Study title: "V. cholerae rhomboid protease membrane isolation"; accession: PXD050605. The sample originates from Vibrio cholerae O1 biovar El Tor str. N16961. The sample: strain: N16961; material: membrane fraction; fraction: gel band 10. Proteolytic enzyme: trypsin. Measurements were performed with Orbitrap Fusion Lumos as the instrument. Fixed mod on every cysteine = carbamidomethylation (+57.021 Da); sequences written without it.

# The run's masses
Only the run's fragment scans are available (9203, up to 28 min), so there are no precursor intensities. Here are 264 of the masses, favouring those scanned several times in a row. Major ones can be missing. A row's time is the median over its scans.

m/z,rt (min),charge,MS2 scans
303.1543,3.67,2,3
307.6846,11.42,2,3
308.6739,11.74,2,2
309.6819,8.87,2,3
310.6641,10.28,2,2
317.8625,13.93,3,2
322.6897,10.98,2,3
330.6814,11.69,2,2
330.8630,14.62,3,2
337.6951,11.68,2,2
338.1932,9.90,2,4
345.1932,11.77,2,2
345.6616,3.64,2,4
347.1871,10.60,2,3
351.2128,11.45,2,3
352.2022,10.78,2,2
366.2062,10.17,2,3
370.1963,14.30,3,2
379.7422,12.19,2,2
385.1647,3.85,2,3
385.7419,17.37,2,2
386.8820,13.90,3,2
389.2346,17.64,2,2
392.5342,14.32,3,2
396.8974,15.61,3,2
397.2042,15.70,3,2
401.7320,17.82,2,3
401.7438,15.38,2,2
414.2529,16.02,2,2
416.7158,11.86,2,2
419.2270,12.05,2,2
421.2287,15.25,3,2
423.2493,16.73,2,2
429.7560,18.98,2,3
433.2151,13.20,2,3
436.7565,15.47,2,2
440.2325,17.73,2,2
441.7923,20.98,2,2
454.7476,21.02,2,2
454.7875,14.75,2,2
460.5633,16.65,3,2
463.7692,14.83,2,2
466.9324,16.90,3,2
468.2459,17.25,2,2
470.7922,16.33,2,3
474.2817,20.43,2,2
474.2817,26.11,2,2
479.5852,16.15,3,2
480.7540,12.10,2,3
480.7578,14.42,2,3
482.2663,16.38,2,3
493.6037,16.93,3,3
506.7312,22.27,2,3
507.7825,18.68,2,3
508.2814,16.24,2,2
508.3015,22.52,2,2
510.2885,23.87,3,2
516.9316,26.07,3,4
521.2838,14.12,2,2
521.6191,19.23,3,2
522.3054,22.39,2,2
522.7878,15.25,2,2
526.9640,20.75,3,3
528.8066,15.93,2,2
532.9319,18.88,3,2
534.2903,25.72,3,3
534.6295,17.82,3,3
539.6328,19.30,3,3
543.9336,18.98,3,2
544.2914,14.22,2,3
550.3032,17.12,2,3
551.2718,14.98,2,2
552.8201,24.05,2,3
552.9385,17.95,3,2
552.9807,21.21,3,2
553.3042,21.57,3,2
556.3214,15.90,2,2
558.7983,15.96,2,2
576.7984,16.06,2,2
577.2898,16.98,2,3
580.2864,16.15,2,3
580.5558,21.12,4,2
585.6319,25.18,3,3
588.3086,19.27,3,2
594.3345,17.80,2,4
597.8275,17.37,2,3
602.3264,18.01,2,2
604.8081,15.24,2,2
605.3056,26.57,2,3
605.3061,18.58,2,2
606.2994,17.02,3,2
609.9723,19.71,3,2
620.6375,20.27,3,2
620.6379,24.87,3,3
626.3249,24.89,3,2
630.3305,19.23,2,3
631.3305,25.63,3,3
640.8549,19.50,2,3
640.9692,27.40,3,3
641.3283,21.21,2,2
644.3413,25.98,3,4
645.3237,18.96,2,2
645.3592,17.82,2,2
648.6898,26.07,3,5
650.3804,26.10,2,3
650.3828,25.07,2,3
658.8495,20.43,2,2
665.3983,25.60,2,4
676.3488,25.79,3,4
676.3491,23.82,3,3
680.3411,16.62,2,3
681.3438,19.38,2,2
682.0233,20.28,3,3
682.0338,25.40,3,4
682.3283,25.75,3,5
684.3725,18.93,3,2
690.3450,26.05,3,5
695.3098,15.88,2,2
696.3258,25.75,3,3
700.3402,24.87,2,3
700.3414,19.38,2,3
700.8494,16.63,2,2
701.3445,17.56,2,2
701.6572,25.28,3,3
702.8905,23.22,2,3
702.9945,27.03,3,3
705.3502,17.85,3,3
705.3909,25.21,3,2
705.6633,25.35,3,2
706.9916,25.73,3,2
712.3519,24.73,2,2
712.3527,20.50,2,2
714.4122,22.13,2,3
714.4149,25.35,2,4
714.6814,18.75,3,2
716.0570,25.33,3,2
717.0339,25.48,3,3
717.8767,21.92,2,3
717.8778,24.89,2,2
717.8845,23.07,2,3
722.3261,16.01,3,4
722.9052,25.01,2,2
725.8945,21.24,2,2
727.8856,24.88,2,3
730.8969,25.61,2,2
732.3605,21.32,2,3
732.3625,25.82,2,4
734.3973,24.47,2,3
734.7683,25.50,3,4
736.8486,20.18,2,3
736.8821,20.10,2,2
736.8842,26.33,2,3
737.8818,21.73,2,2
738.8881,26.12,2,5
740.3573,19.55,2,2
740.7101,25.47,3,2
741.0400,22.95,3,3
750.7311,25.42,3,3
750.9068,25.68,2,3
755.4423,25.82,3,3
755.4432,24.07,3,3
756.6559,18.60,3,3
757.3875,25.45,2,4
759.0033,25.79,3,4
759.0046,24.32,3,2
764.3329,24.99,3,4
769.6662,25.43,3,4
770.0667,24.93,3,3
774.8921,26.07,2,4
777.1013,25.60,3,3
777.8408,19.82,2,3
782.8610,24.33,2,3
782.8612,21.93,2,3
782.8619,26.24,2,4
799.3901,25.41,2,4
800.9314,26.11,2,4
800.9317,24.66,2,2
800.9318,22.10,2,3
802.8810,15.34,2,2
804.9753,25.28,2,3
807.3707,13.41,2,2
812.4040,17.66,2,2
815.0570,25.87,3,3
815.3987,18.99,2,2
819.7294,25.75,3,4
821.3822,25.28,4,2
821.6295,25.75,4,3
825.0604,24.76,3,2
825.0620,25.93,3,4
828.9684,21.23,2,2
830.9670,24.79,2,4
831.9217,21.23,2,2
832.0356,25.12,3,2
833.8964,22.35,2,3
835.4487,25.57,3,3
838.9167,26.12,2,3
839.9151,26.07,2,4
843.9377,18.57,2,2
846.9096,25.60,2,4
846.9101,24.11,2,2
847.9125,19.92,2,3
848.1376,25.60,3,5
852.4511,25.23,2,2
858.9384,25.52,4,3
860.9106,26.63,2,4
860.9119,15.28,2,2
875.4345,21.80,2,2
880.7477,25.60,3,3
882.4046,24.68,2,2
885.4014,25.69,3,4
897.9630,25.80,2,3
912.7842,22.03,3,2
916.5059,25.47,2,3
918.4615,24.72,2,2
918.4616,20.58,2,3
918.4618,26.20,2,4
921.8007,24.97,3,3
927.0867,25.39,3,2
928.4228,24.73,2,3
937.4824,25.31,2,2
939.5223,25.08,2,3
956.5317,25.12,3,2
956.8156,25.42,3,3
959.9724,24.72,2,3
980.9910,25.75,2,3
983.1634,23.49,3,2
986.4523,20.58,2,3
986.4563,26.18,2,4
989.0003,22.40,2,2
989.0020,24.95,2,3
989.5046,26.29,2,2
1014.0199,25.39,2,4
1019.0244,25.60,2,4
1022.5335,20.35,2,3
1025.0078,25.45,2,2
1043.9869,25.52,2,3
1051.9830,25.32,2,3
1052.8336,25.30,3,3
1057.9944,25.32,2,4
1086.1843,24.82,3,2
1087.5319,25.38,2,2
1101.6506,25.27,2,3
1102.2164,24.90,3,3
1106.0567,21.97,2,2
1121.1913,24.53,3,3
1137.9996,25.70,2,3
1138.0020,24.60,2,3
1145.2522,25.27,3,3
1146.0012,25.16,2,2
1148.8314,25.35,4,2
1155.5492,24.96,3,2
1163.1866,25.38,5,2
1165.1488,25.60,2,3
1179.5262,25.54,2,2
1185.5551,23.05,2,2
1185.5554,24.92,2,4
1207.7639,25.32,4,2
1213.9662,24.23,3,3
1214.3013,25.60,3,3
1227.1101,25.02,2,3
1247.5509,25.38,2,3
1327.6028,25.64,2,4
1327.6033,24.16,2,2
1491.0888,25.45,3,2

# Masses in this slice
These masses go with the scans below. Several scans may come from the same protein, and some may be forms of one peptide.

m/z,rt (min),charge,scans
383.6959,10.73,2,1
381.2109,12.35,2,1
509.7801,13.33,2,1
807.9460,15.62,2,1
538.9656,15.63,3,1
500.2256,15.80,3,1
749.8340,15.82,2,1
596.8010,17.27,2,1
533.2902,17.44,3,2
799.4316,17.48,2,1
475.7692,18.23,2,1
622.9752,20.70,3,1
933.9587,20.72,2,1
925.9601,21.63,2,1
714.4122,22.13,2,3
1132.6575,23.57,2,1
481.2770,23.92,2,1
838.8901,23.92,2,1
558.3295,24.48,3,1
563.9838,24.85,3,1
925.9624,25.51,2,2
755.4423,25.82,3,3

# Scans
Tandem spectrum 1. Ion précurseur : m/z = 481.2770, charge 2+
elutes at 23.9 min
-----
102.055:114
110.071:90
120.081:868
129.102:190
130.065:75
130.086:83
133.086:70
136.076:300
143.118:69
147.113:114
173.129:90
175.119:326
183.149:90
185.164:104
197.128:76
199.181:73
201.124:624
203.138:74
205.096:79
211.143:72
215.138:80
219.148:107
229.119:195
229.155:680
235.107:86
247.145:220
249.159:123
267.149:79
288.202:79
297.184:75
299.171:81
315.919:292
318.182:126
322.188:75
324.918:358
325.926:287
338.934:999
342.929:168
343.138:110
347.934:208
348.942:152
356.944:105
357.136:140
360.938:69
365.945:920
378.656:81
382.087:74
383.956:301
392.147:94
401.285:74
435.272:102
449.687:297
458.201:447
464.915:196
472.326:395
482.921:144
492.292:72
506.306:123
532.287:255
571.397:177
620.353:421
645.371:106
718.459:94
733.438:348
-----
Ion assignments: 120.08 = imm F, 201.12 = a2, 620.35 = y5, 733.44 = y6, 175.12 = y1, 229.12 = b2, 506.31 = y4, 435.27 = y3, 299.17 = internal LNA, 322.19 = y2
Putative peptide: DLLNAIFR (0.99)
Protein: Chemotaxis protein CheA (VC_2063, Q9KQD7)

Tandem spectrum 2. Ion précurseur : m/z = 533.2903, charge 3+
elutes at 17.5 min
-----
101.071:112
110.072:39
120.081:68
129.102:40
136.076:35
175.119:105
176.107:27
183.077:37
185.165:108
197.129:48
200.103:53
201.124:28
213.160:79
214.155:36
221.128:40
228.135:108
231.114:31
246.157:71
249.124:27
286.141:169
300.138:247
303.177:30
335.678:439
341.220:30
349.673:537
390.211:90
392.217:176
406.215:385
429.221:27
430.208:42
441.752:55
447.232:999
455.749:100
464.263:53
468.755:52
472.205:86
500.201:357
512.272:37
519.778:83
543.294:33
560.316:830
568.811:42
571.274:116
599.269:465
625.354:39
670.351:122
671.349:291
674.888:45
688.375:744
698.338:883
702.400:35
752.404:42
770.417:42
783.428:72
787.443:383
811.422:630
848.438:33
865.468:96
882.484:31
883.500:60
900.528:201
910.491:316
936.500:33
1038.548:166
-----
Ion assignments: 447.23 = y4, 698.34 = b7, 560.32 = y5, 688.38 = y6, 811.42 = b8, 349.67 = b7++, 599.27 = b6, 406.22 = b8++, 787.44 = y7, 500.20 = b5, 910.49 = b9, 671.35 = y6-NH3, 300.14 = b6++, 900.53 = y8, 1038.55 = b10, 571.27 = a6, 101.07 = imm Q, 185.17 = internal VI-CO, 228.14 = internal VQ, 175.12 = y1, 455.75 = b9++, 390.21 = y3, 472.21 = a5, 519.78 = b10++, 213.16 = internal VI, 783.43 = a8, 883.50 = y8-NH3, 770.42 = y7-NH3, 430.21 = y4-NH3, 110.07 = imm H, 543.29 = y5-NH3, 341.22 = internal IVQ, 303.18 = y2, 429.22 = y4-H2O
Putative peptide: [Gln->pyro-Glu]-QGHGHVVIVQIGSQR (0.99)
Protein: Chemotaxis protein CheA (VC_2063, Q9KQD7)

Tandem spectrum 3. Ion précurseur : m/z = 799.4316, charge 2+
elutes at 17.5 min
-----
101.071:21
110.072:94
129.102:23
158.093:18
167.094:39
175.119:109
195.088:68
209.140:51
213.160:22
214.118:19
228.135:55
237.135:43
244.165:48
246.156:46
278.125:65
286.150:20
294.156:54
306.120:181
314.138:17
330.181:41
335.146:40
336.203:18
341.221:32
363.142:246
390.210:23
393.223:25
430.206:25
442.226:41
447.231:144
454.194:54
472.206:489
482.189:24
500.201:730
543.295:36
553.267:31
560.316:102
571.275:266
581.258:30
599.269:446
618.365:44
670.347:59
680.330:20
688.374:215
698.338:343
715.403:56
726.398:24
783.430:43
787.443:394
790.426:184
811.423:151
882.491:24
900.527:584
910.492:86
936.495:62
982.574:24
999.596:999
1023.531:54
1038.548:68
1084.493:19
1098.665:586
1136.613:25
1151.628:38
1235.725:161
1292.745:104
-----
Same neutral mass as scan 2, in a different charge state and at about the same time. Recurring here: that scan's b10, y1, y3, y4, y5, y6, y7 and y8.
Ion assignments: 999.60 = y9, 500.20 = b5, 1098.67 = y10, 900.53 = y8, 472.21 = a5, 599.27 = b6, 787.44 = y7, 698.34 = b7, 571.28 = a6, 363.14 = b4, 688.37 = y6, 790.43 = prec-H2O++, 306.12 = b3, 1235.73 = y11, 811.42 = b8, 447.23 = y4, 175.12 = y1, 1292.75 = y12, 560.32 = y5, 110.07 = imm H, 910.49 = b9, 195.09 = internal GH, 1038.55 = b10, 278.13 = a3, 670.35 = a7, 715.40 = y13++, 228.14 = internal VQ, 294.16 = internal GHV, 209.14 = internal HV-CO, 618.37 = y11++, 783.43 = a8, 237.14 = internal HV, 335.15 = a4, 167.09 = internal GH-CO, 1151.63 = b11, 543.30 = y5-NH3, 341.22 = internal IVQ, 581.26 = b6-H2O, 393.22 = internal GHVV, 430.21 = y4-NH3, 482.19 = b5-H2O, 882.49 = a9, 982.57 = y9-NH3, 390.21 = y3, 213.16 = internal VI, 101.07 = imm Q, 286.15 = y2-NH3, 680.33 = b7-H2O, 336.20 = internal HVV, 158.09 = y1-NH3
Putative peptide: [Gln->pyro-Glu]-QGHGHVVIVQIGSQR (0.99)
Protein: Chemotaxis protein CheA (VC_2063, Q9KQD7)

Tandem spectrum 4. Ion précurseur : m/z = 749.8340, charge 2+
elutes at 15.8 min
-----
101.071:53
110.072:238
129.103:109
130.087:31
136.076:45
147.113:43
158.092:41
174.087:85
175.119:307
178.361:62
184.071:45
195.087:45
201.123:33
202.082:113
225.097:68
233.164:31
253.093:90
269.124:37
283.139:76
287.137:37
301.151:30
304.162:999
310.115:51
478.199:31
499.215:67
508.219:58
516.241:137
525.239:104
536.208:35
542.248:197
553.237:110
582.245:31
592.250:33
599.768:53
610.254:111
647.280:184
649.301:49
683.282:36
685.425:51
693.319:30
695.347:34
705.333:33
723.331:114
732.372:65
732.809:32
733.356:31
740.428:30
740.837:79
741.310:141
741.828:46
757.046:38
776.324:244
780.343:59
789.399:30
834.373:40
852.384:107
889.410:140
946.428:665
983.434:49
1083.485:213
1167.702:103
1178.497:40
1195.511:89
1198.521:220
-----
Ion assignments: 304.16 = y2, 946.43 = y8, 175.12 = y1, 776.32 = y6, 110.07 = imm H, 1198.52 = y10, 1083.49 = y9, 542.25 = y9++, 647.28 = y5, 889.41 = y7, 516.24 = y4, 202.08 = b2, 610.25 = b6, 553.24 = b5, 852.38 = b8, 525.24 = a5, 253.09 = internal DH, 1195.51 = b11, 174.09 = a2, 283.14 = b3-H2O, 225.10 = internal DH-CO, 499.22 = y4-NH3, 599.77 = y10++, 310.12 = internal DHG, 983.43 = b9, 649.30 = y11++, 184.07 = b2-H2O, 195.09 = internal HG, 158.09 = y1-NH3, 834.37 = b8-H2O, 287.14 = y2-NH3, 536.21 = b5-NH3, 592.25 = b6-H2O, 705.33 = b7-H2O, 301.15 = b3
Putative peptide: NSVDHGIEMPDER (0.99)
Protein: Chemotaxis protein CheA (VC_2063, Q9KQD7)

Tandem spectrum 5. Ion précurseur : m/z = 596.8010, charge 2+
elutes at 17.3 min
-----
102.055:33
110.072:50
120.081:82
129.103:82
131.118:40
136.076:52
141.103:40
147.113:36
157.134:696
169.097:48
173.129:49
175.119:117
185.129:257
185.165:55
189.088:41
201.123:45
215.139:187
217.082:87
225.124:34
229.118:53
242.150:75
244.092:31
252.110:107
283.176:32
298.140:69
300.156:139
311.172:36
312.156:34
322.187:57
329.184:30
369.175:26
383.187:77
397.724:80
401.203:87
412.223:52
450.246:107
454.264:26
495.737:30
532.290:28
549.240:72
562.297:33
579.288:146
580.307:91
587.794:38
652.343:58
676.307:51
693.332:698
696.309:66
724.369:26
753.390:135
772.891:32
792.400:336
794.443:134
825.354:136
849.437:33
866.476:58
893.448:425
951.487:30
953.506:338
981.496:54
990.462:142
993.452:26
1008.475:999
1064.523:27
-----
Ion assignments: 1008.48 = y8, 693.33 = y5, 157.13 = a2, 893.45 = y7, 792.40 = y6, 185.13 = b2, 579.29 = y4, 990.46 = y8-H2O, 300.16 = b3, 175.12 = y1, 450.25 = y3, 217.08 = internal DT, 401.20 = b4, 120.08 = imm F, 322.19 = y2, 229.12 = internal LD, 676.31 = y5-NH3, 173.13 = internal TV-CO, 201.12 = internal TV, 189.09 = internal DT-CO, 587.79 = prec-H2O++, 102.06 = imm E, 244.09 = internal NE, 495.74 = y8-H2O++
Putative peptide: ALDTVNEQFR (0.99)
Protein: Chemotaxis protein CheA (VC_2063, Q9KQD7)

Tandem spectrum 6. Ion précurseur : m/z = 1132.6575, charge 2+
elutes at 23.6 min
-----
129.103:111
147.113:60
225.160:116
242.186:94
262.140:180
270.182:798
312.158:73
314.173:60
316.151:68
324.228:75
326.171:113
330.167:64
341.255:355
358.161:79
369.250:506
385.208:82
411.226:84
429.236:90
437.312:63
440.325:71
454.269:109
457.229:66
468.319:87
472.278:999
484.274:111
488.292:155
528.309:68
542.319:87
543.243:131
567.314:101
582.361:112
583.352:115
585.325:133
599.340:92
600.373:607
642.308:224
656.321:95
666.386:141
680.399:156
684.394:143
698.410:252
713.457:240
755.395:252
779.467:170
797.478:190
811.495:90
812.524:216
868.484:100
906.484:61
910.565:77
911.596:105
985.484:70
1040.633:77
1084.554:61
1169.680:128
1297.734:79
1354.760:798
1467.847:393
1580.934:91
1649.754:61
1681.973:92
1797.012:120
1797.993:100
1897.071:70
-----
Ion assignments: 472.28 = y4, 270.18 = b3, 1354.76 = y12, 600.37 = y5, 369.25 = b4, 1467.85 = y13, 341.26 = a4, 713.46 = y6, 812.52 = y7, 797.48 = b8, 262.14 = y2, 779.47 = b8-H2O, 684.39 = b7, 666.39 = b7-H2O, 1169.68 = y10, 1797.01 = y16, 583.35 = b6, 326.17 = internal PLD, 582.36 = y5-H2O, 129.10 = a2, 454.27 = y4-H2O, 911.60 = y8, 242.19 = a3, 1681.97 = y15, 1580.93 = y14, 429.24 = internal VDTL, 468.32 = b5, 1297.73 = y11, 358.16 = internal EEV, 1040.63 = y9, 910.57 = b9, 312.16 = internal DTL-H2O, 440.33 = a5, 316.15 = internal VDT, 457.23 = internal EEVV, 330.17 = internal DTL, 314.17 = internal VVD, 147.11 = y1
Putative peptide: VGLVVDTLIGQEEVVIKPLDK (0.99)
Protein: Chemotaxis protein CheA (VC_2063, Q9KQD7)

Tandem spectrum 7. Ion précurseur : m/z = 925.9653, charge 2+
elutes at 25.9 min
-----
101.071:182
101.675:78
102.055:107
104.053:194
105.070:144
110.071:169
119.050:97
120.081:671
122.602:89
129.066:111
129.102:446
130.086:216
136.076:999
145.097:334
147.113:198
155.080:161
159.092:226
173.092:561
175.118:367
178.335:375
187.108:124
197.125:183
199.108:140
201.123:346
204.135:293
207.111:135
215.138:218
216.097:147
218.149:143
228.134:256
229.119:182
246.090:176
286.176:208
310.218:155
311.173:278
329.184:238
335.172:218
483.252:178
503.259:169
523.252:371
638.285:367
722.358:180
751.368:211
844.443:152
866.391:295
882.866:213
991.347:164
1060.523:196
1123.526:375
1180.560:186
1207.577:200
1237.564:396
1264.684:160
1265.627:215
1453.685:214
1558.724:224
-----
Ion assignments: 173.09 = b2, 129.10 = y1-H2O, 1237.56 = y12, 1123.53 = y11, 523.25 = y5, 638.29 = y6, 145.10 = a2, 866.39 = y8, 204.14 = y2, 311.17 = internal INT-H2O, 329.18 = internal INT, 335.17 = y3, 130.09 = y1-NH3, 751.37 = y7, 286.18 = b3, 147.11 = y1, 104.05 = imm M, 483.25 = b5-H2O, 155.08 = b2-H2O, 187.11 = y2-NH3
Putative peptide: TAINTLNGSIDIDSTMGK (0.99)
Protein: Chemotaxis protein CheA (VC_2063, Q9KQD7)

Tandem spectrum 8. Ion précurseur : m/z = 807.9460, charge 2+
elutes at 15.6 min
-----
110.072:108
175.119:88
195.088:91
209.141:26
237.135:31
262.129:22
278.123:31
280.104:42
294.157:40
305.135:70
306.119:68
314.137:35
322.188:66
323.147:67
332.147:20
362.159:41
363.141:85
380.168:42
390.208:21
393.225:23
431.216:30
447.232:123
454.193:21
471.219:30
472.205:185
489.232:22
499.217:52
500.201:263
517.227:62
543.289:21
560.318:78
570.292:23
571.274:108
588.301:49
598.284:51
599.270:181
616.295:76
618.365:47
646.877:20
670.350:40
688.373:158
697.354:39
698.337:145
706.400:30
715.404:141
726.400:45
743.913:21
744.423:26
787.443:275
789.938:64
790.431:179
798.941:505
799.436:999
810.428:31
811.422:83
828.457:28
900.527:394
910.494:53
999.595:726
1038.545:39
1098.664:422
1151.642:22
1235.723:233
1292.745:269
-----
Compared with scan 2, this peptide measures about 17.03 Da heavier. Shared peaks include that scan's y1, y3, y4, y5, y6, y7 and y8. Moved by the same mass: scan 2's b5 to 517.23, b6 to 616.30.
Ion assignments: 799.44 = prec-NH3++, 999.60 = y9, 798.94 = prec-H2O++, 1098.66 = y10, 900.53 = y8, 787.44 = y7, 1292.75 = y12, 500.20 = b5-NH3, 1235.72 = y11, 599.27 = b6-NH3, 688.37 = y6, 698.34 = b7-NH3, 715.40 = y13++, 447.23 = y4, 110.07 = imm H, 195.09 = internal GH, 175.12 = y1, 363.14 = b4-NH3, 811.42 = b8-NH3, 560.32 = y5, 616.30 = b6, 305.14 = b3-H2O, 306.12 = b3-NH3, 323.15 = b3, 517.23 = b5, 910.49 = b9-NH3, 499.22 = b5-H2O, 598.28 = b6-H2O, 588.30 = a6, 618.37 = y11++, 380.17 = b4, 362.16 = b4-H2O, 294.16 = internal GHV, 697.35 = b7-H2O, 1038.55 = b10-NH3, 237.14 = internal HV, 706.40 = y13-H2O++, 431.22 = internal HGHV, 209.14 = internal HV-CO, 393.23 = internal GHVV, 489.23 = a5, 1151.64 = b11-NH3, 743.91 = y14++, 543.29 = y5-NH3, 390.21 = y3, 646.88 = y12++, 332.15 = internal HGH
Putative peptide: QGHGHVVIVQIGSQR (0.99)
Protein: Chemotaxis protein CheA (VC_2063, Q9KQD7)

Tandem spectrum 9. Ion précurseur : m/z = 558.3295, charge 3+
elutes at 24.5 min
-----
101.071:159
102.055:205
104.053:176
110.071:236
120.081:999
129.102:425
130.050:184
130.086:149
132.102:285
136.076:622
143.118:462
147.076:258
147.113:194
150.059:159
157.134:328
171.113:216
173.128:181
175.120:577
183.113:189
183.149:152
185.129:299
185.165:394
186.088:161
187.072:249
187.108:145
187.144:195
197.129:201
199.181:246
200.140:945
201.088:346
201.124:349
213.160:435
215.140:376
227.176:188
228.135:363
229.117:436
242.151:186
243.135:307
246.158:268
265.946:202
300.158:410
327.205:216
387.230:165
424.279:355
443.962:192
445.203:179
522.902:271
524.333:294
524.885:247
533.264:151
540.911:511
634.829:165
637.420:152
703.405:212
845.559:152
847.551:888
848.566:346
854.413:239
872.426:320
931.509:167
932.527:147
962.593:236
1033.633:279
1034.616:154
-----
Ion assignments: 200.14 = a2, 847.55 = y7, 175.12 = y1, 300.16 = internal VEA, 228.14 = b2, 424.28 = y7++, 524.33 = y4, 1033.63 = y9, 962.59 = y8, 110.07 = imm H, 327.21 = b3, 102.06 = imm E, 637.42 = y5
Putative peptide: NLVEALADPLIHLVR (0.99)
Protein: Chemotaxis protein CheA (VC_2063, Q9KQD7)

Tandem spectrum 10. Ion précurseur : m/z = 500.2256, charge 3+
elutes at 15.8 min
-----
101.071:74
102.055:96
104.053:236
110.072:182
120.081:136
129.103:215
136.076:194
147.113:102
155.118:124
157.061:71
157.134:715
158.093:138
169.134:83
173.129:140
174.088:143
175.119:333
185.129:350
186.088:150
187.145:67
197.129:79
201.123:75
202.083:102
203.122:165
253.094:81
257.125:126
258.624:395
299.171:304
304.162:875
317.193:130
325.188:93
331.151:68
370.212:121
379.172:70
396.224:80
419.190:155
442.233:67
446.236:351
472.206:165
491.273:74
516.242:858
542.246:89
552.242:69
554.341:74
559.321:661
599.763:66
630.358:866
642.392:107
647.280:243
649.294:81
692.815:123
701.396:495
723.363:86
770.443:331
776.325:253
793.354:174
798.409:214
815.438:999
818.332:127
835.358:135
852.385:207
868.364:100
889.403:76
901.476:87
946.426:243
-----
The same neutral mass as scan 4, in a different charge state and at about the same time. Shared peaks include that scan's y4, y5, y6, y7, y8, y9++, y10++ and y11++.
Ion assignments: 304.16 = y2, 516.24 = y4, 258.62 = y4++, 175.12 = y1, 776.33 = y6, 647.28 = y5, 946.43 = y8, 104.05 = imm M, 852.39 = b8, 110.07 = imm H, 419.19 = y3, 174.09 = a2, 158.09 = y1-NH3, 835.36 = b8-NH3, 692.82 = y12++, 202.08 = b2, 102.06 = imm E, 542.25 = y9++, 649.29 = y11++, 889.40 = y7, 599.76 = y10++
Putative peptide: NSVDHGIEMPDER (0.99)
Protein: Chemotaxis protein CheA (VC_2063, Q9KQD7)

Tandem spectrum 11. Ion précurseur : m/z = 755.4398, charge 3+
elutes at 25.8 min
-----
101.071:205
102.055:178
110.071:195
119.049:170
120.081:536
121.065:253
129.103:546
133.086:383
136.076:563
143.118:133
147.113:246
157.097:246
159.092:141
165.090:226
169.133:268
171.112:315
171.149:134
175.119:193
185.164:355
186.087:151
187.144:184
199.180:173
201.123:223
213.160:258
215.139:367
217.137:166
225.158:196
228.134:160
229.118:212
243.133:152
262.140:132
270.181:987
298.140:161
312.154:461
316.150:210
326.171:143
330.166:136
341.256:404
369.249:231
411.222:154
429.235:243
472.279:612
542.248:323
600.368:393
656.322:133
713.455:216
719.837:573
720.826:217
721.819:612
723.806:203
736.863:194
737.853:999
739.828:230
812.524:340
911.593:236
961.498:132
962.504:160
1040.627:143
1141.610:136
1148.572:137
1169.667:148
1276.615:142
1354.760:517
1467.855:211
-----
Same neutral mass as scan 6, in a different charge state, but 2 min later. The peaks in common include scan 6's y5, y6, y7, y8, y9, y10, y12 and y13.
Ion assignments: 270.18 = b3, 472.28 = y4, 129.10 = a2, 1354.76 = y12, 312.15 = internal DTL-H2O, 341.26 = a4, 600.37 = y5, 812.52 = y7, 147.11 = y1, 157.10 = b2, 429.24 = internal VDTL, 911.59 = y8, 369.25 = b4, 713.46 = y6, 1467.86 = y13, 316.15 = internal VDT, 101.07 = imm Q, 102.06 = imm E, 298.14 = internal VDT-H2O, 1169.67 = y10, 326.17 = internal PLD, 1040.63 = y9, 330.17 = internal DTL, 262.14 = y2
Putative peptide: VGLVVDTLIGQEEVVIKPLDK (0.99)
Protein: Chemotaxis protein CheA (VC_2063, Q9KQD7)

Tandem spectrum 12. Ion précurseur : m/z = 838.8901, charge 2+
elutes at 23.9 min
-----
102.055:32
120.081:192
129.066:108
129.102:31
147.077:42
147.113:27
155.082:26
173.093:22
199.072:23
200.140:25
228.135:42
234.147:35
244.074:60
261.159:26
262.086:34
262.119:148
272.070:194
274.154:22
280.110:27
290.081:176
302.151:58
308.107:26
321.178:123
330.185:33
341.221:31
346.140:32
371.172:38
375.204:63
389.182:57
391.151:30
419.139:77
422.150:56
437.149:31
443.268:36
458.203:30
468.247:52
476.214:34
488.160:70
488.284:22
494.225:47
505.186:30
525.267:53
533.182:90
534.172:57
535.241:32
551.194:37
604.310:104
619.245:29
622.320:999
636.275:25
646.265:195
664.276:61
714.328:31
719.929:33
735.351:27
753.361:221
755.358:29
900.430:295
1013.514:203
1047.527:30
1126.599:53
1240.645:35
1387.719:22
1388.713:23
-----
Ion assignments: 622.32 = y6, 900.43 = y8, 753.36 = y7, 1013.51 = y9, 646.27 = b5-H2O, 272.07 = b2-H2O, 120.08 = imm F, 290.08 = b2, 262.12 = internal FN, 321.18 = y3, 604.31 = y6-H2O, 533.18 = b4-H2O, 419.14 = b3-H2O, 375.20 = internal FNL, 664.28 = b5, 302.15 = internal PGF, 389.18 = internal PGFS, 534.17 = b4-NH3, 422.15 = internal CFN, 525.27 = y5, 1126.60 = y10, 468.25 = y4, 228.14 = internal NL, 551.19 = b4, 234.15 = y2, 1240.65 = y11, 476.21 = internal PGFSS, 262.09 = a2, 102.06 = a1, 129.10 = y1-H2O, 437.15 = b3, 341.22 = internal NLI, 147.11 = y1, 280.11 = internal CF-CO, 735.35 = y7-H2O, 155.08 = internal PG, 261.16 = internal IF, 308.11 = internal CF, 200.14 = internal NL-CO, 1388.71 = y12 M+1, 488.28 = internal FNLI, 1387.72 = y12
Putative peptide: ECFNLIFMPGFSSK (0.99)
Protein: Chemotaxis protein CheA (VC_2063, Q9KQD7)

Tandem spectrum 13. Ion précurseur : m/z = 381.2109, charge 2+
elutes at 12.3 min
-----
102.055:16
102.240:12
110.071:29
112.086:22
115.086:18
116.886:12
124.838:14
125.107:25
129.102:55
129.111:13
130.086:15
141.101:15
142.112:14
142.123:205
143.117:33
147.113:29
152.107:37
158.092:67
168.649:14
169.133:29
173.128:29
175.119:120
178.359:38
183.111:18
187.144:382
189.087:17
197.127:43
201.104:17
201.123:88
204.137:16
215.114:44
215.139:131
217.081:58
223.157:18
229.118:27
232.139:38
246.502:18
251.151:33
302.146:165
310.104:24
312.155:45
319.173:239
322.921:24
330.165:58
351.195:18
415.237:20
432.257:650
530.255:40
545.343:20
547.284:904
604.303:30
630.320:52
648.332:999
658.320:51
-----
Ion assignments: 648.33 = y6, 547.28 = y5, 432.26 = y4, 187.14 = a2, 319.17 = y3, 302.15 = y3-NH3, 215.14 = b2, 175.12 = y1, 201.12 = internal IS, 158.09 = y1-NH3, 330.17 = b3, 217.08 = internal TD, 630.32 = y6-H2O, 312.16 = b3-H2O, 215.11 = y2-NH3, 197.13 = b2-H2O, 530.26 = y5-NH3, 232.14 = y2, 173.13 = internal IS-CO, 229.12 = internal DI, 112.09 = imm R-NH3, 183.11 = internal IS-H2O, 189.09 = internal TD-CO
Putative peptide: ITDISGR (0.99)
Protein: Chemotaxis protein CheA (VC_2063, Q9KQD7)

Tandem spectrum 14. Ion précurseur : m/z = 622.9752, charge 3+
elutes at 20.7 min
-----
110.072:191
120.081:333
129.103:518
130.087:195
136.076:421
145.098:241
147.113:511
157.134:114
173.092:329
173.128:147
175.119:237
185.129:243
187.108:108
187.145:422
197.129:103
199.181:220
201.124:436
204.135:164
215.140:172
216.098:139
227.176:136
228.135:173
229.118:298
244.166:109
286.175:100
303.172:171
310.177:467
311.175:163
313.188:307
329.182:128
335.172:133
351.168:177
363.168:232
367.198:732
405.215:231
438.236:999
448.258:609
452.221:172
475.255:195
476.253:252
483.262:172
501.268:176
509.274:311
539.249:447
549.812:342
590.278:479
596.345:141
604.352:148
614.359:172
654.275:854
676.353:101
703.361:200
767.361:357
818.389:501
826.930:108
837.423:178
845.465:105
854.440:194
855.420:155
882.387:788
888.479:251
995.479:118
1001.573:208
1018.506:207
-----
Compared with scan 7, the neutral mass is about 15.99 Da heavier. Recurring here: that scan's b2, b3, y1 and y2. Shifted by that mass: scan 7's y3 to 351.17, y5 to 539.25, y6 to 654.28, y7 to 767.36, y8 to 882.39.
Ion assignments: 654.28 = y6, 882.39 = y8, 129.10 = y1-H2O, 147.11 = y1, 818.39 = y8-CH4SO, 590.28 = y6-CH4SO, 539.25 = y5, 767.36 = y7, 173.09 = b2, 145.10 = a2, 1018.51 = y10-CH4SO, 703.36 = y7-CH4SO, 130.09 = y1-NH3, 475.26 = y5-CH4SO, 854.44 = b9-H2O, 351.17 = y3, 501.27 = b5, 614.36 = b6, 483.26 = b5-H2O, 452.22 = y4, 204.14 = y2, 311.18 = internal INT-H2O, 855.42 = b9-NH3, 596.35 = b6-H2O, 329.18 = internal INT, 995.48 = y9, 187.11 = y2-NH3, 286.18 = b3
Putative peptide: TAINTLNGSIDIDSTM[Oxidation]GK (0.99)
Protein: Chemotaxis protein CheA (VC_2063, Q9KQD7)

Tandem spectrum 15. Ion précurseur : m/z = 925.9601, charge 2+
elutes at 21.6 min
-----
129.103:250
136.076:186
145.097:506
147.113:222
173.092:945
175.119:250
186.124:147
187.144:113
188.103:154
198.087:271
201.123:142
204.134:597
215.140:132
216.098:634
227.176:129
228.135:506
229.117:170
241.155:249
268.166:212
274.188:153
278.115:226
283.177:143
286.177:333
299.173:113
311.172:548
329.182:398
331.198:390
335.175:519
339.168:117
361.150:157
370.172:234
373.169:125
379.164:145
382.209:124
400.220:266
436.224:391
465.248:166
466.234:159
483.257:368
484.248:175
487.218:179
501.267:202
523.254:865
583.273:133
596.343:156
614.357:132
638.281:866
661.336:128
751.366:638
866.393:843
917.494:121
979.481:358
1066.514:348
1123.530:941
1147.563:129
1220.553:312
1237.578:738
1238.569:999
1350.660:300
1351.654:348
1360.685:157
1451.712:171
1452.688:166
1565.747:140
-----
The same precursor as scan 7, but 4 min earlier. Shared peaks include scan 7's y2, y3, y5, y6, y7, y8, y11 and y12.
Ion assignments: 173.09 = b2, 1123.53 = y11, 638.28 = y6, 523.25 = y5, 866.39 = y8, 1237.58 = y12, 751.37 = y7, 216.10 = internal NT, 204.13 = y2, 311.17 = internal INT-H2O, 335.18 = y3, 228.14 = internal IN, 145.10 = a2, 329.18 = internal INT, 436.22 = y4, 483.26 = b5-H2O, 979.48 = y9, 1066.51 = y10, 1351.65 = y13 M+1, 286.18 = b3, 1220.55 = y12-NH3, 1350.66 = y13, 198.09 = internal NT-H2O, 400.22 = b4, 129.10 = y1-H2O, 147.11 = y1, 268.17 = b3-H2O, 501.27 = b5, 1451.71 = y14, 229.12 = internal ID, 596.34 = b6-H2O, 188.10 = internal NT-CO, 186.12 = y2-H2O, 201.12 = internal SI, 1565.75 = y15, 215.14 = internal TL, 614.36 = b6, 373.17 = internal GSID, 382.21 = b4-H2O, 299.17 = internal AIN, 187.14 = internal TL-CO
Putative peptide: TAINTLNGSIDIDSTMGK (0.99)
Protein: Chemotaxis protein CheA (VC_2063, Q9KQD7)
Probably mixed in: YNTLGGVCLNVGCIPSK, 2+, precursor 926.46. Ions: 278.12 = b2, 331.20 = y3, 379.16 = b3, 661.34 = y6, 1147.56 = y10

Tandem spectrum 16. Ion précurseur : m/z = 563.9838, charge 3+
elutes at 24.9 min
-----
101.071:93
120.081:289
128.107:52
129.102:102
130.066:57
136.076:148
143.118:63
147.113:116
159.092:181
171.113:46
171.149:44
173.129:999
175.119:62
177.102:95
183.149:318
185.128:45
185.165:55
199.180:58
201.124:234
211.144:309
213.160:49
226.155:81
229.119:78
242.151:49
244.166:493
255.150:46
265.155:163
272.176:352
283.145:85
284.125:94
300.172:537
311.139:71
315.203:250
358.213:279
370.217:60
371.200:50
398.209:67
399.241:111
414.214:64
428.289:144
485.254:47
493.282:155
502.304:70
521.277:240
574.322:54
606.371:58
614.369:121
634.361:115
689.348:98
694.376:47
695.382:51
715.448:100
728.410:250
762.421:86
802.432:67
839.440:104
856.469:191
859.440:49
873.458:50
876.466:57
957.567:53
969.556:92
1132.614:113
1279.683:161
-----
Ion assignments: 173.13 = a2, 300.17 = internal WL, 244.17 = y2, 272.18 = internal WL-CO, 183.15 = internal IP-CO, 211.14 = internal IP, 120.08 = imm F, 358.21 = internal PLF, 315.20 = y3, 728.41 = y6, 521.28 = internal PLFY, 201.12 = b2, 856.47 = y7, 159.09 = imm W, 1279.68 = y10, 136.08 = imm Y, 428.29 = y4, 614.37 = y5, 147.11 = y1, 634.36 = internal PLFYL, 1132.61 = y9, 839.44 = y7-NH3, 129.10 = y1-H2O, 101.07 = imm Q, 969.56 = y8, 762.42 = internal PLFYLQ, 283.15 = internal FY-CO, 226.16 = y2-H2O, 311.14 = internal FY, 414.21 = internal NWL, 242.15 = internal LQ, 485.25 = internal NWLA, 185.13 = internal LA
Putative peptide: SIPLFYLQNWLAPK (0.99)
Protein: Chemotaxis protein CheA (VC_2063, Q9KQD7)

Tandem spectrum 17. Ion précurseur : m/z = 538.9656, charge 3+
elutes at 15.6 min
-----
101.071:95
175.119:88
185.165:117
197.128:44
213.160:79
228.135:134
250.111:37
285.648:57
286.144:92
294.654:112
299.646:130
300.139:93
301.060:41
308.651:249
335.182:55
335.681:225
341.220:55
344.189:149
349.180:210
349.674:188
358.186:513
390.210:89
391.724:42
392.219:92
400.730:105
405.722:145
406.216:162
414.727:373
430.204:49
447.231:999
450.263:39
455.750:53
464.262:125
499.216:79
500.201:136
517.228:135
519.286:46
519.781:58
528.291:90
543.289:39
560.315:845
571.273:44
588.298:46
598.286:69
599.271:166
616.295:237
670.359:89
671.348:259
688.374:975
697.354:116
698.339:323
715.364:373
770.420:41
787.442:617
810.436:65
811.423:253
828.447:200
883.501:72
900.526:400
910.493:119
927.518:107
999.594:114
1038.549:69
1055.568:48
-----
Same neutral mass as scan 8, in a different charge state and at about the same time. The peaks in common include that scan's y1, y3, y4, y5, y6, y7, y8 and y9.
Ion assignments: 447.23 = y4, 688.37 = y6, 560.32 = y5, 787.44 = y7, 358.19 = b7++, 900.53 = y8, 715.36 = b7, 414.73 = b8++, 698.34 = b7-NH3, 671.35 = y6-NH3, 811.42 = b8-NH3, 308.65 = b6++, 616.30 = b6, 349.18 = b7-H2O++, 828.45 = b8, 349.67 = b7-NH3++, 599.27 = b6-NH3, 406.22 = b8-NH3++, 405.72 = b8-H2O++, 500.20 = b5-NH3, 517.23 = b5, 228.14 = internal VQ, 299.65 = b6-H2O++, 464.26 = b9++, 910.49 = b9-NH3, 185.17 = internal VI-CO, 697.35 = b7-H2O, 999.59 = y9, 927.52 = b9, 101.07 = a1, 300.14 = b6-NH3++, 528.29 = b10++, 670.36 = y6-H2O, 390.21 = y3, 175.12 = y1, 213.16 = internal VI, 499.22 = b5-H2O, 883.50 = y8-NH3, 1038.55 = b10-NH3, 598.29 = b6-H2O, 810.44 = b8-H2O, 519.78 = b10-NH3++, 341.22 = internal IVQ, 455.75 = b9-NH3++, 430.20 = y4-NH3, 1055.57 = b10, 519.29 = b10-H2O++, 588.30 = a6, 770.42 = y7-NH3, 543.29 = y5-NH3, 250.11 = b5-H2O++
Putative peptide: QGHGHVVIVQIGSQR (0.99)
Protein: Chemotaxis protein CheA (VC_2063, Q9KQD7)

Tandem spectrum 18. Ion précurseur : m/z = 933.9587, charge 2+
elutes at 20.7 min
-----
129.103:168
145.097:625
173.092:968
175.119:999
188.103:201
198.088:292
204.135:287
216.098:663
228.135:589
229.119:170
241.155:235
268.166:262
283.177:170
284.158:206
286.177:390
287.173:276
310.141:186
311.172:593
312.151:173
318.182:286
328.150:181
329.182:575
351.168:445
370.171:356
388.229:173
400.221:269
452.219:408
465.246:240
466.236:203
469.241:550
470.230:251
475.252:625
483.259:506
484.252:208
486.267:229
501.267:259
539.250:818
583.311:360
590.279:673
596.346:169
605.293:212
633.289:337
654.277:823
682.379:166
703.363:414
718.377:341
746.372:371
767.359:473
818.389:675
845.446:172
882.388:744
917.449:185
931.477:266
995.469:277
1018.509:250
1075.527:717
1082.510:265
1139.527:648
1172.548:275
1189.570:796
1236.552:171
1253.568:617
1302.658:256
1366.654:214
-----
The same neutral mass as scan 14, in a different charge state and at about the same time. The peaks in common include scan 14's y2, y3, y4, y5, y6, y7, y8 and y9.
Ion assignments: 173.09 = b2, 654.28 = y6, 539.25 = y5, 1189.57 = y12-CH4SO, 882.39 = y8, 1075.53 = y11-CH4SO, 818.39 = y8-CH4SO, 590.28 = y6-CH4SO, 1139.53 = y11, 145.10 = a2, 475.25 = y5-CH4SO, 1253.57 = y12, 311.17 = internal INT-H2O, 329.18 = internal INT, 483.26 = b5-H2O, 767.36 = y7, 351.17 = y3, 703.36 = y7-CH4SO, 452.22 = y4, 286.18 = b3, 204.14 = y2, 995.47 = y9, 287.17 = y3-CH4SO, 400.22 = b4, 931.48 = y9-CH4SO, 1082.51 = y10, 268.17 = b3-H2O, 501.27 = b5, 1302.66 = y13-CH4SO, 1018.51 = y10-CH4SO, 1366.65 = y13, 1236.55 = y12-NH3, 596.35 = b6-H2O, 129.10 = y1-H2O
Putative peptide: TAINTLNGSIDIDSTM[Oxidation]GK (0.99)
Protein: Chemotaxis protein CheA (VC_2063, Q9KQD7)

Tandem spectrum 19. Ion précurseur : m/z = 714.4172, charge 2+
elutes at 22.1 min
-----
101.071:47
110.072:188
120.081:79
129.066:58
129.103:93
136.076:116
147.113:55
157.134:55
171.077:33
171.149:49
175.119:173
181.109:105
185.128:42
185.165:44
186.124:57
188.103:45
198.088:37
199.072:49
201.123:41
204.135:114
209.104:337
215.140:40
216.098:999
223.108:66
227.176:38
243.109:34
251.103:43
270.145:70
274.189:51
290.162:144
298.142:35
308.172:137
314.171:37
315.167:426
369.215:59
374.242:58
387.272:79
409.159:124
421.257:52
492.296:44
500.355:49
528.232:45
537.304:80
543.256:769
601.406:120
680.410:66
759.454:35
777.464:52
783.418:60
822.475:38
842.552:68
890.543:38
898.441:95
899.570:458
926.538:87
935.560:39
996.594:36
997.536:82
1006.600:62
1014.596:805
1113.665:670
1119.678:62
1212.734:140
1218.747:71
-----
Ion assignments: 216.10 = b2, 1014.60 = y9, 1113.67 = y10, 899.57 = y8, 315.17 = b3, 175.12 = y1, 1212.73 = y11, 601.41 = y5, 387.27 = y3, 842.55 = y7, 274.19 = y2, 500.36 = y4, 199.07 = b2-NH3, 101.07 = imm Q, 188.10 = a2, 215.14 = internal LT, 227.18 = internal II, 314.17 = internal VVD, 198.09 = b2-H2O, 996.59 = y9-H2O, 298.14 = b3-NH3
Putative peptide: TNVVDGQLTIIVR (0.99)
Protein: Chemotaxis protein CheA (VC_2063, Q9KQD7)
Probably mixed in: HAVIALTAIYGIGK, 2+, precursor 713.92. Ions: 147.11 = y1, 204.14 = y2, 209.10 = b2, 308.17 = b3, 374.24 = y4, 421.26 = b4, 492.30 = b5, 537.30 = y5, 777.46 = b8, 822.48 = y8, 890.54 = b9, 935.56 = y9, 1006.60 = y10, 1119.68 = y11, 1218.75 = y12

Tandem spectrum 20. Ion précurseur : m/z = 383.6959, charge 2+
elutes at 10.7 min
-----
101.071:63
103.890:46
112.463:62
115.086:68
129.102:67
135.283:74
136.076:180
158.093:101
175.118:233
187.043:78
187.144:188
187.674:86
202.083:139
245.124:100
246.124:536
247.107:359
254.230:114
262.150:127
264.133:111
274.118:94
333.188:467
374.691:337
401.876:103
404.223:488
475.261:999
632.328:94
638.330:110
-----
Ion assignments: 475.26 = y5, 404.22 = y4, 333.19 = y3, 374.69 = prec-H2O++, 175.12 = y1, 136.08 = imm Y, 262.15 = y2, 264.13 = a2, 638.33 = y6, 158.09 = y1-NH3, 245.12 = y2-NH3, 274.12 = b2-H2O, 101.07 = a1
Putative peptide: QYAAASR (0.99)
Protein: Chemotaxis protein CheA (VC_2063, Q9KQD7)

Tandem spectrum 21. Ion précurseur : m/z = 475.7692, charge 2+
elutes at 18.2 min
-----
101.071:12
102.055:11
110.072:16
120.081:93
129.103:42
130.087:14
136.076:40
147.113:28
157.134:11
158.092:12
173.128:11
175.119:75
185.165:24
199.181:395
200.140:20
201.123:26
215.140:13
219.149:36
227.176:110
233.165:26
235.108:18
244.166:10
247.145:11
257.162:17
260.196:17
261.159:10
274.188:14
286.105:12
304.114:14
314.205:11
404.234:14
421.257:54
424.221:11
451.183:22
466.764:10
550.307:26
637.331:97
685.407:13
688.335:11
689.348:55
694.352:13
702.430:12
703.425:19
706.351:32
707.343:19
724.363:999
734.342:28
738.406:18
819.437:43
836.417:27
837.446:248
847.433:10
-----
Ion assignments: 724.36 = y6, 199.18 = a2, 837.45 = y7, 227.18 = b2, 637.33 = y5, 120.08 = imm F, 175.12 = y1, 421.26 = y3, 819.44 = y7-H2O, 219.15 = internal FV-CO, 706.35 = y6-H2O, 201.12 = internal LS, 451.18 = internal SSEF, 707.34 = y6-NH3, 257.16 = y2-NH3, 274.19 = y2, 304.11 = internal SSE, 404.23 = y3-NH3, 158.09 = y1-NH3, 286.11 = internal SSE-H2O, 102.06 = imm E, 314.21 = b3, 173.13 = internal LS-CO, 247.15 = internal FV, 466.76 = prec-H2O++
Putative peptide: ILSSEFVR (0.99)
Protein: Phosphoribosylglycinamide formyltransferase (purN, Q9KPY5)

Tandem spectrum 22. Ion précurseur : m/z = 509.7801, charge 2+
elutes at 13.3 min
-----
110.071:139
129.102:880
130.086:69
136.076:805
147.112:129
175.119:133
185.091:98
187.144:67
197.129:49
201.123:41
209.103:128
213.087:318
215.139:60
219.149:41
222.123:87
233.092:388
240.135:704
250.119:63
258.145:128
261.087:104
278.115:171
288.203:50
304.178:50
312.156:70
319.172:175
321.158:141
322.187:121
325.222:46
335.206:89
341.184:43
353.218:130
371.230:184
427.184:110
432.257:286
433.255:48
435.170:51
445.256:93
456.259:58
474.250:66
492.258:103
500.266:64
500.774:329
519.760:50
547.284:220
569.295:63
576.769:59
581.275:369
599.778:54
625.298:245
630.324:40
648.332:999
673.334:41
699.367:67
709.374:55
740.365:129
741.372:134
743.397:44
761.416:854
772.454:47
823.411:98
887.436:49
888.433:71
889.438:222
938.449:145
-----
Against scan 13, the neutral mass is about 257.14 Da heavier. The peaks in common include scan 13's y1, y3, y4, y5 and y6.
Ion assignments: 648.33 = y6, 761.42 = y7, 240.14 = b2-H2O, 500.77 = prec-H2O++, 432.26 = y4, 547.28 = y5, 371.23 = b3, 319.17 = y3, 175.12 = y1, 353.22 = b3-H2O, 258.15 = b2, 445.26 = y8++, 569.30 = b5-H2O, 630.32 = y6-H2O
Putative peptide: EKITDISGR (0.99)
Protein: Chemotaxis protein CheA (VC_2063, Q9KQD7)

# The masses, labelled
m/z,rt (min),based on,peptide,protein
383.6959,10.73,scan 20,QYAAASR,Chemotaxis protein CheA (Q9KQD7)
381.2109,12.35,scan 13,ITDISGR,Chemotaxis protein CheA (Q9KQD7)
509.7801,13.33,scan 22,EKITDISGR,Chemotaxis protein CheA (Q9KQD7)
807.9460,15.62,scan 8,QGHGHVVIVQIGSQR,Chemotaxis protein CheA (Q9KQD7)
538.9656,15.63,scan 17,QGHGHVVIVQIGSQR,Chemotaxis protein CheA (Q9KQD7)
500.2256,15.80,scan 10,NSVDHGIEMPDER,Chemotaxis protein CheA (Q9KQD7)
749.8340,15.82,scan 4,NSVDHGIEMPDER,Chemotaxis protein CheA (Q9KQD7)
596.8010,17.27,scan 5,ALDTVNEQFR,Chemotaxis protein CheA (Q9KQD7)
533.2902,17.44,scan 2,[Gln->pyro-Glu]-QGHGHVVIVQIGSQR,Chemotaxis protein CheA (Q9KQD7)
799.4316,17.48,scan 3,[Gln->pyro-Glu]-QGHGHVVIVQIGSQR,Chemotaxis protein CheA (Q9KQD7)
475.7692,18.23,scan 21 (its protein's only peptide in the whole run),ILSSEFVR,purN (rests on one peptide)
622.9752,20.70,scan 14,TAINTLNGSIDIDSTM[Oxidation]GK,Chemotaxis protein CheA (Q9KQD7)
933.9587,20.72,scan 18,TAINTLNGSIDIDSTM[Oxidation]GK,Chemotaxis protein CheA (Q9KQD7)
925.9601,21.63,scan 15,TAINTLNGSIDIDSTMGK,Chemotaxis protein CheA (Q9KQD7)
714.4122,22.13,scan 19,TNVVDGQLTIIVR,Chemotaxis protein CheA (Q9KQD7)
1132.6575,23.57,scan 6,VGLVVDTLIGQEEVVIKPLDK,Chemotaxis protein CheA (Q9KQD7)
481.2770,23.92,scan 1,DLLNAIFR,Chemotaxis protein CheA (Q9KQD7)
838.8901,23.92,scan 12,ECFNLIFMPGFSSK,Chemotaxis protein CheA (Q9KQD7)
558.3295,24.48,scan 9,NLVEALADPLIHLVR,Chemotaxis protein CheA (Q9KQD7)
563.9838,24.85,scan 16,SIPLFYLQNWLAPK,Chemotaxis protein CheA (Q9KQD7)
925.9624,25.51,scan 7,TAINTLNGSIDIDSTMGK,Chemotaxis protein CheA (Q9KQD7)
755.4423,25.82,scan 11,VGLVVDTLIGQEEVVIKPLDK,Chemotaxis protein CheA (Q9KQD7)

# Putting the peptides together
- Scans 1, 2, 3, 4, 5, 6, 7, 8, 9, 10, 11, 12, 13, 14, 15, 16, 17, 18, 19, 20 and 22: 13 peptides of Chemotaxis protein CheA (VC_2063, Q9KQD7). These scans cover residues 39-46, 95-104, 496-523, 583-605, 614-631, 676-688, 691-704, 712-747 and 778-784 of its 785 residues.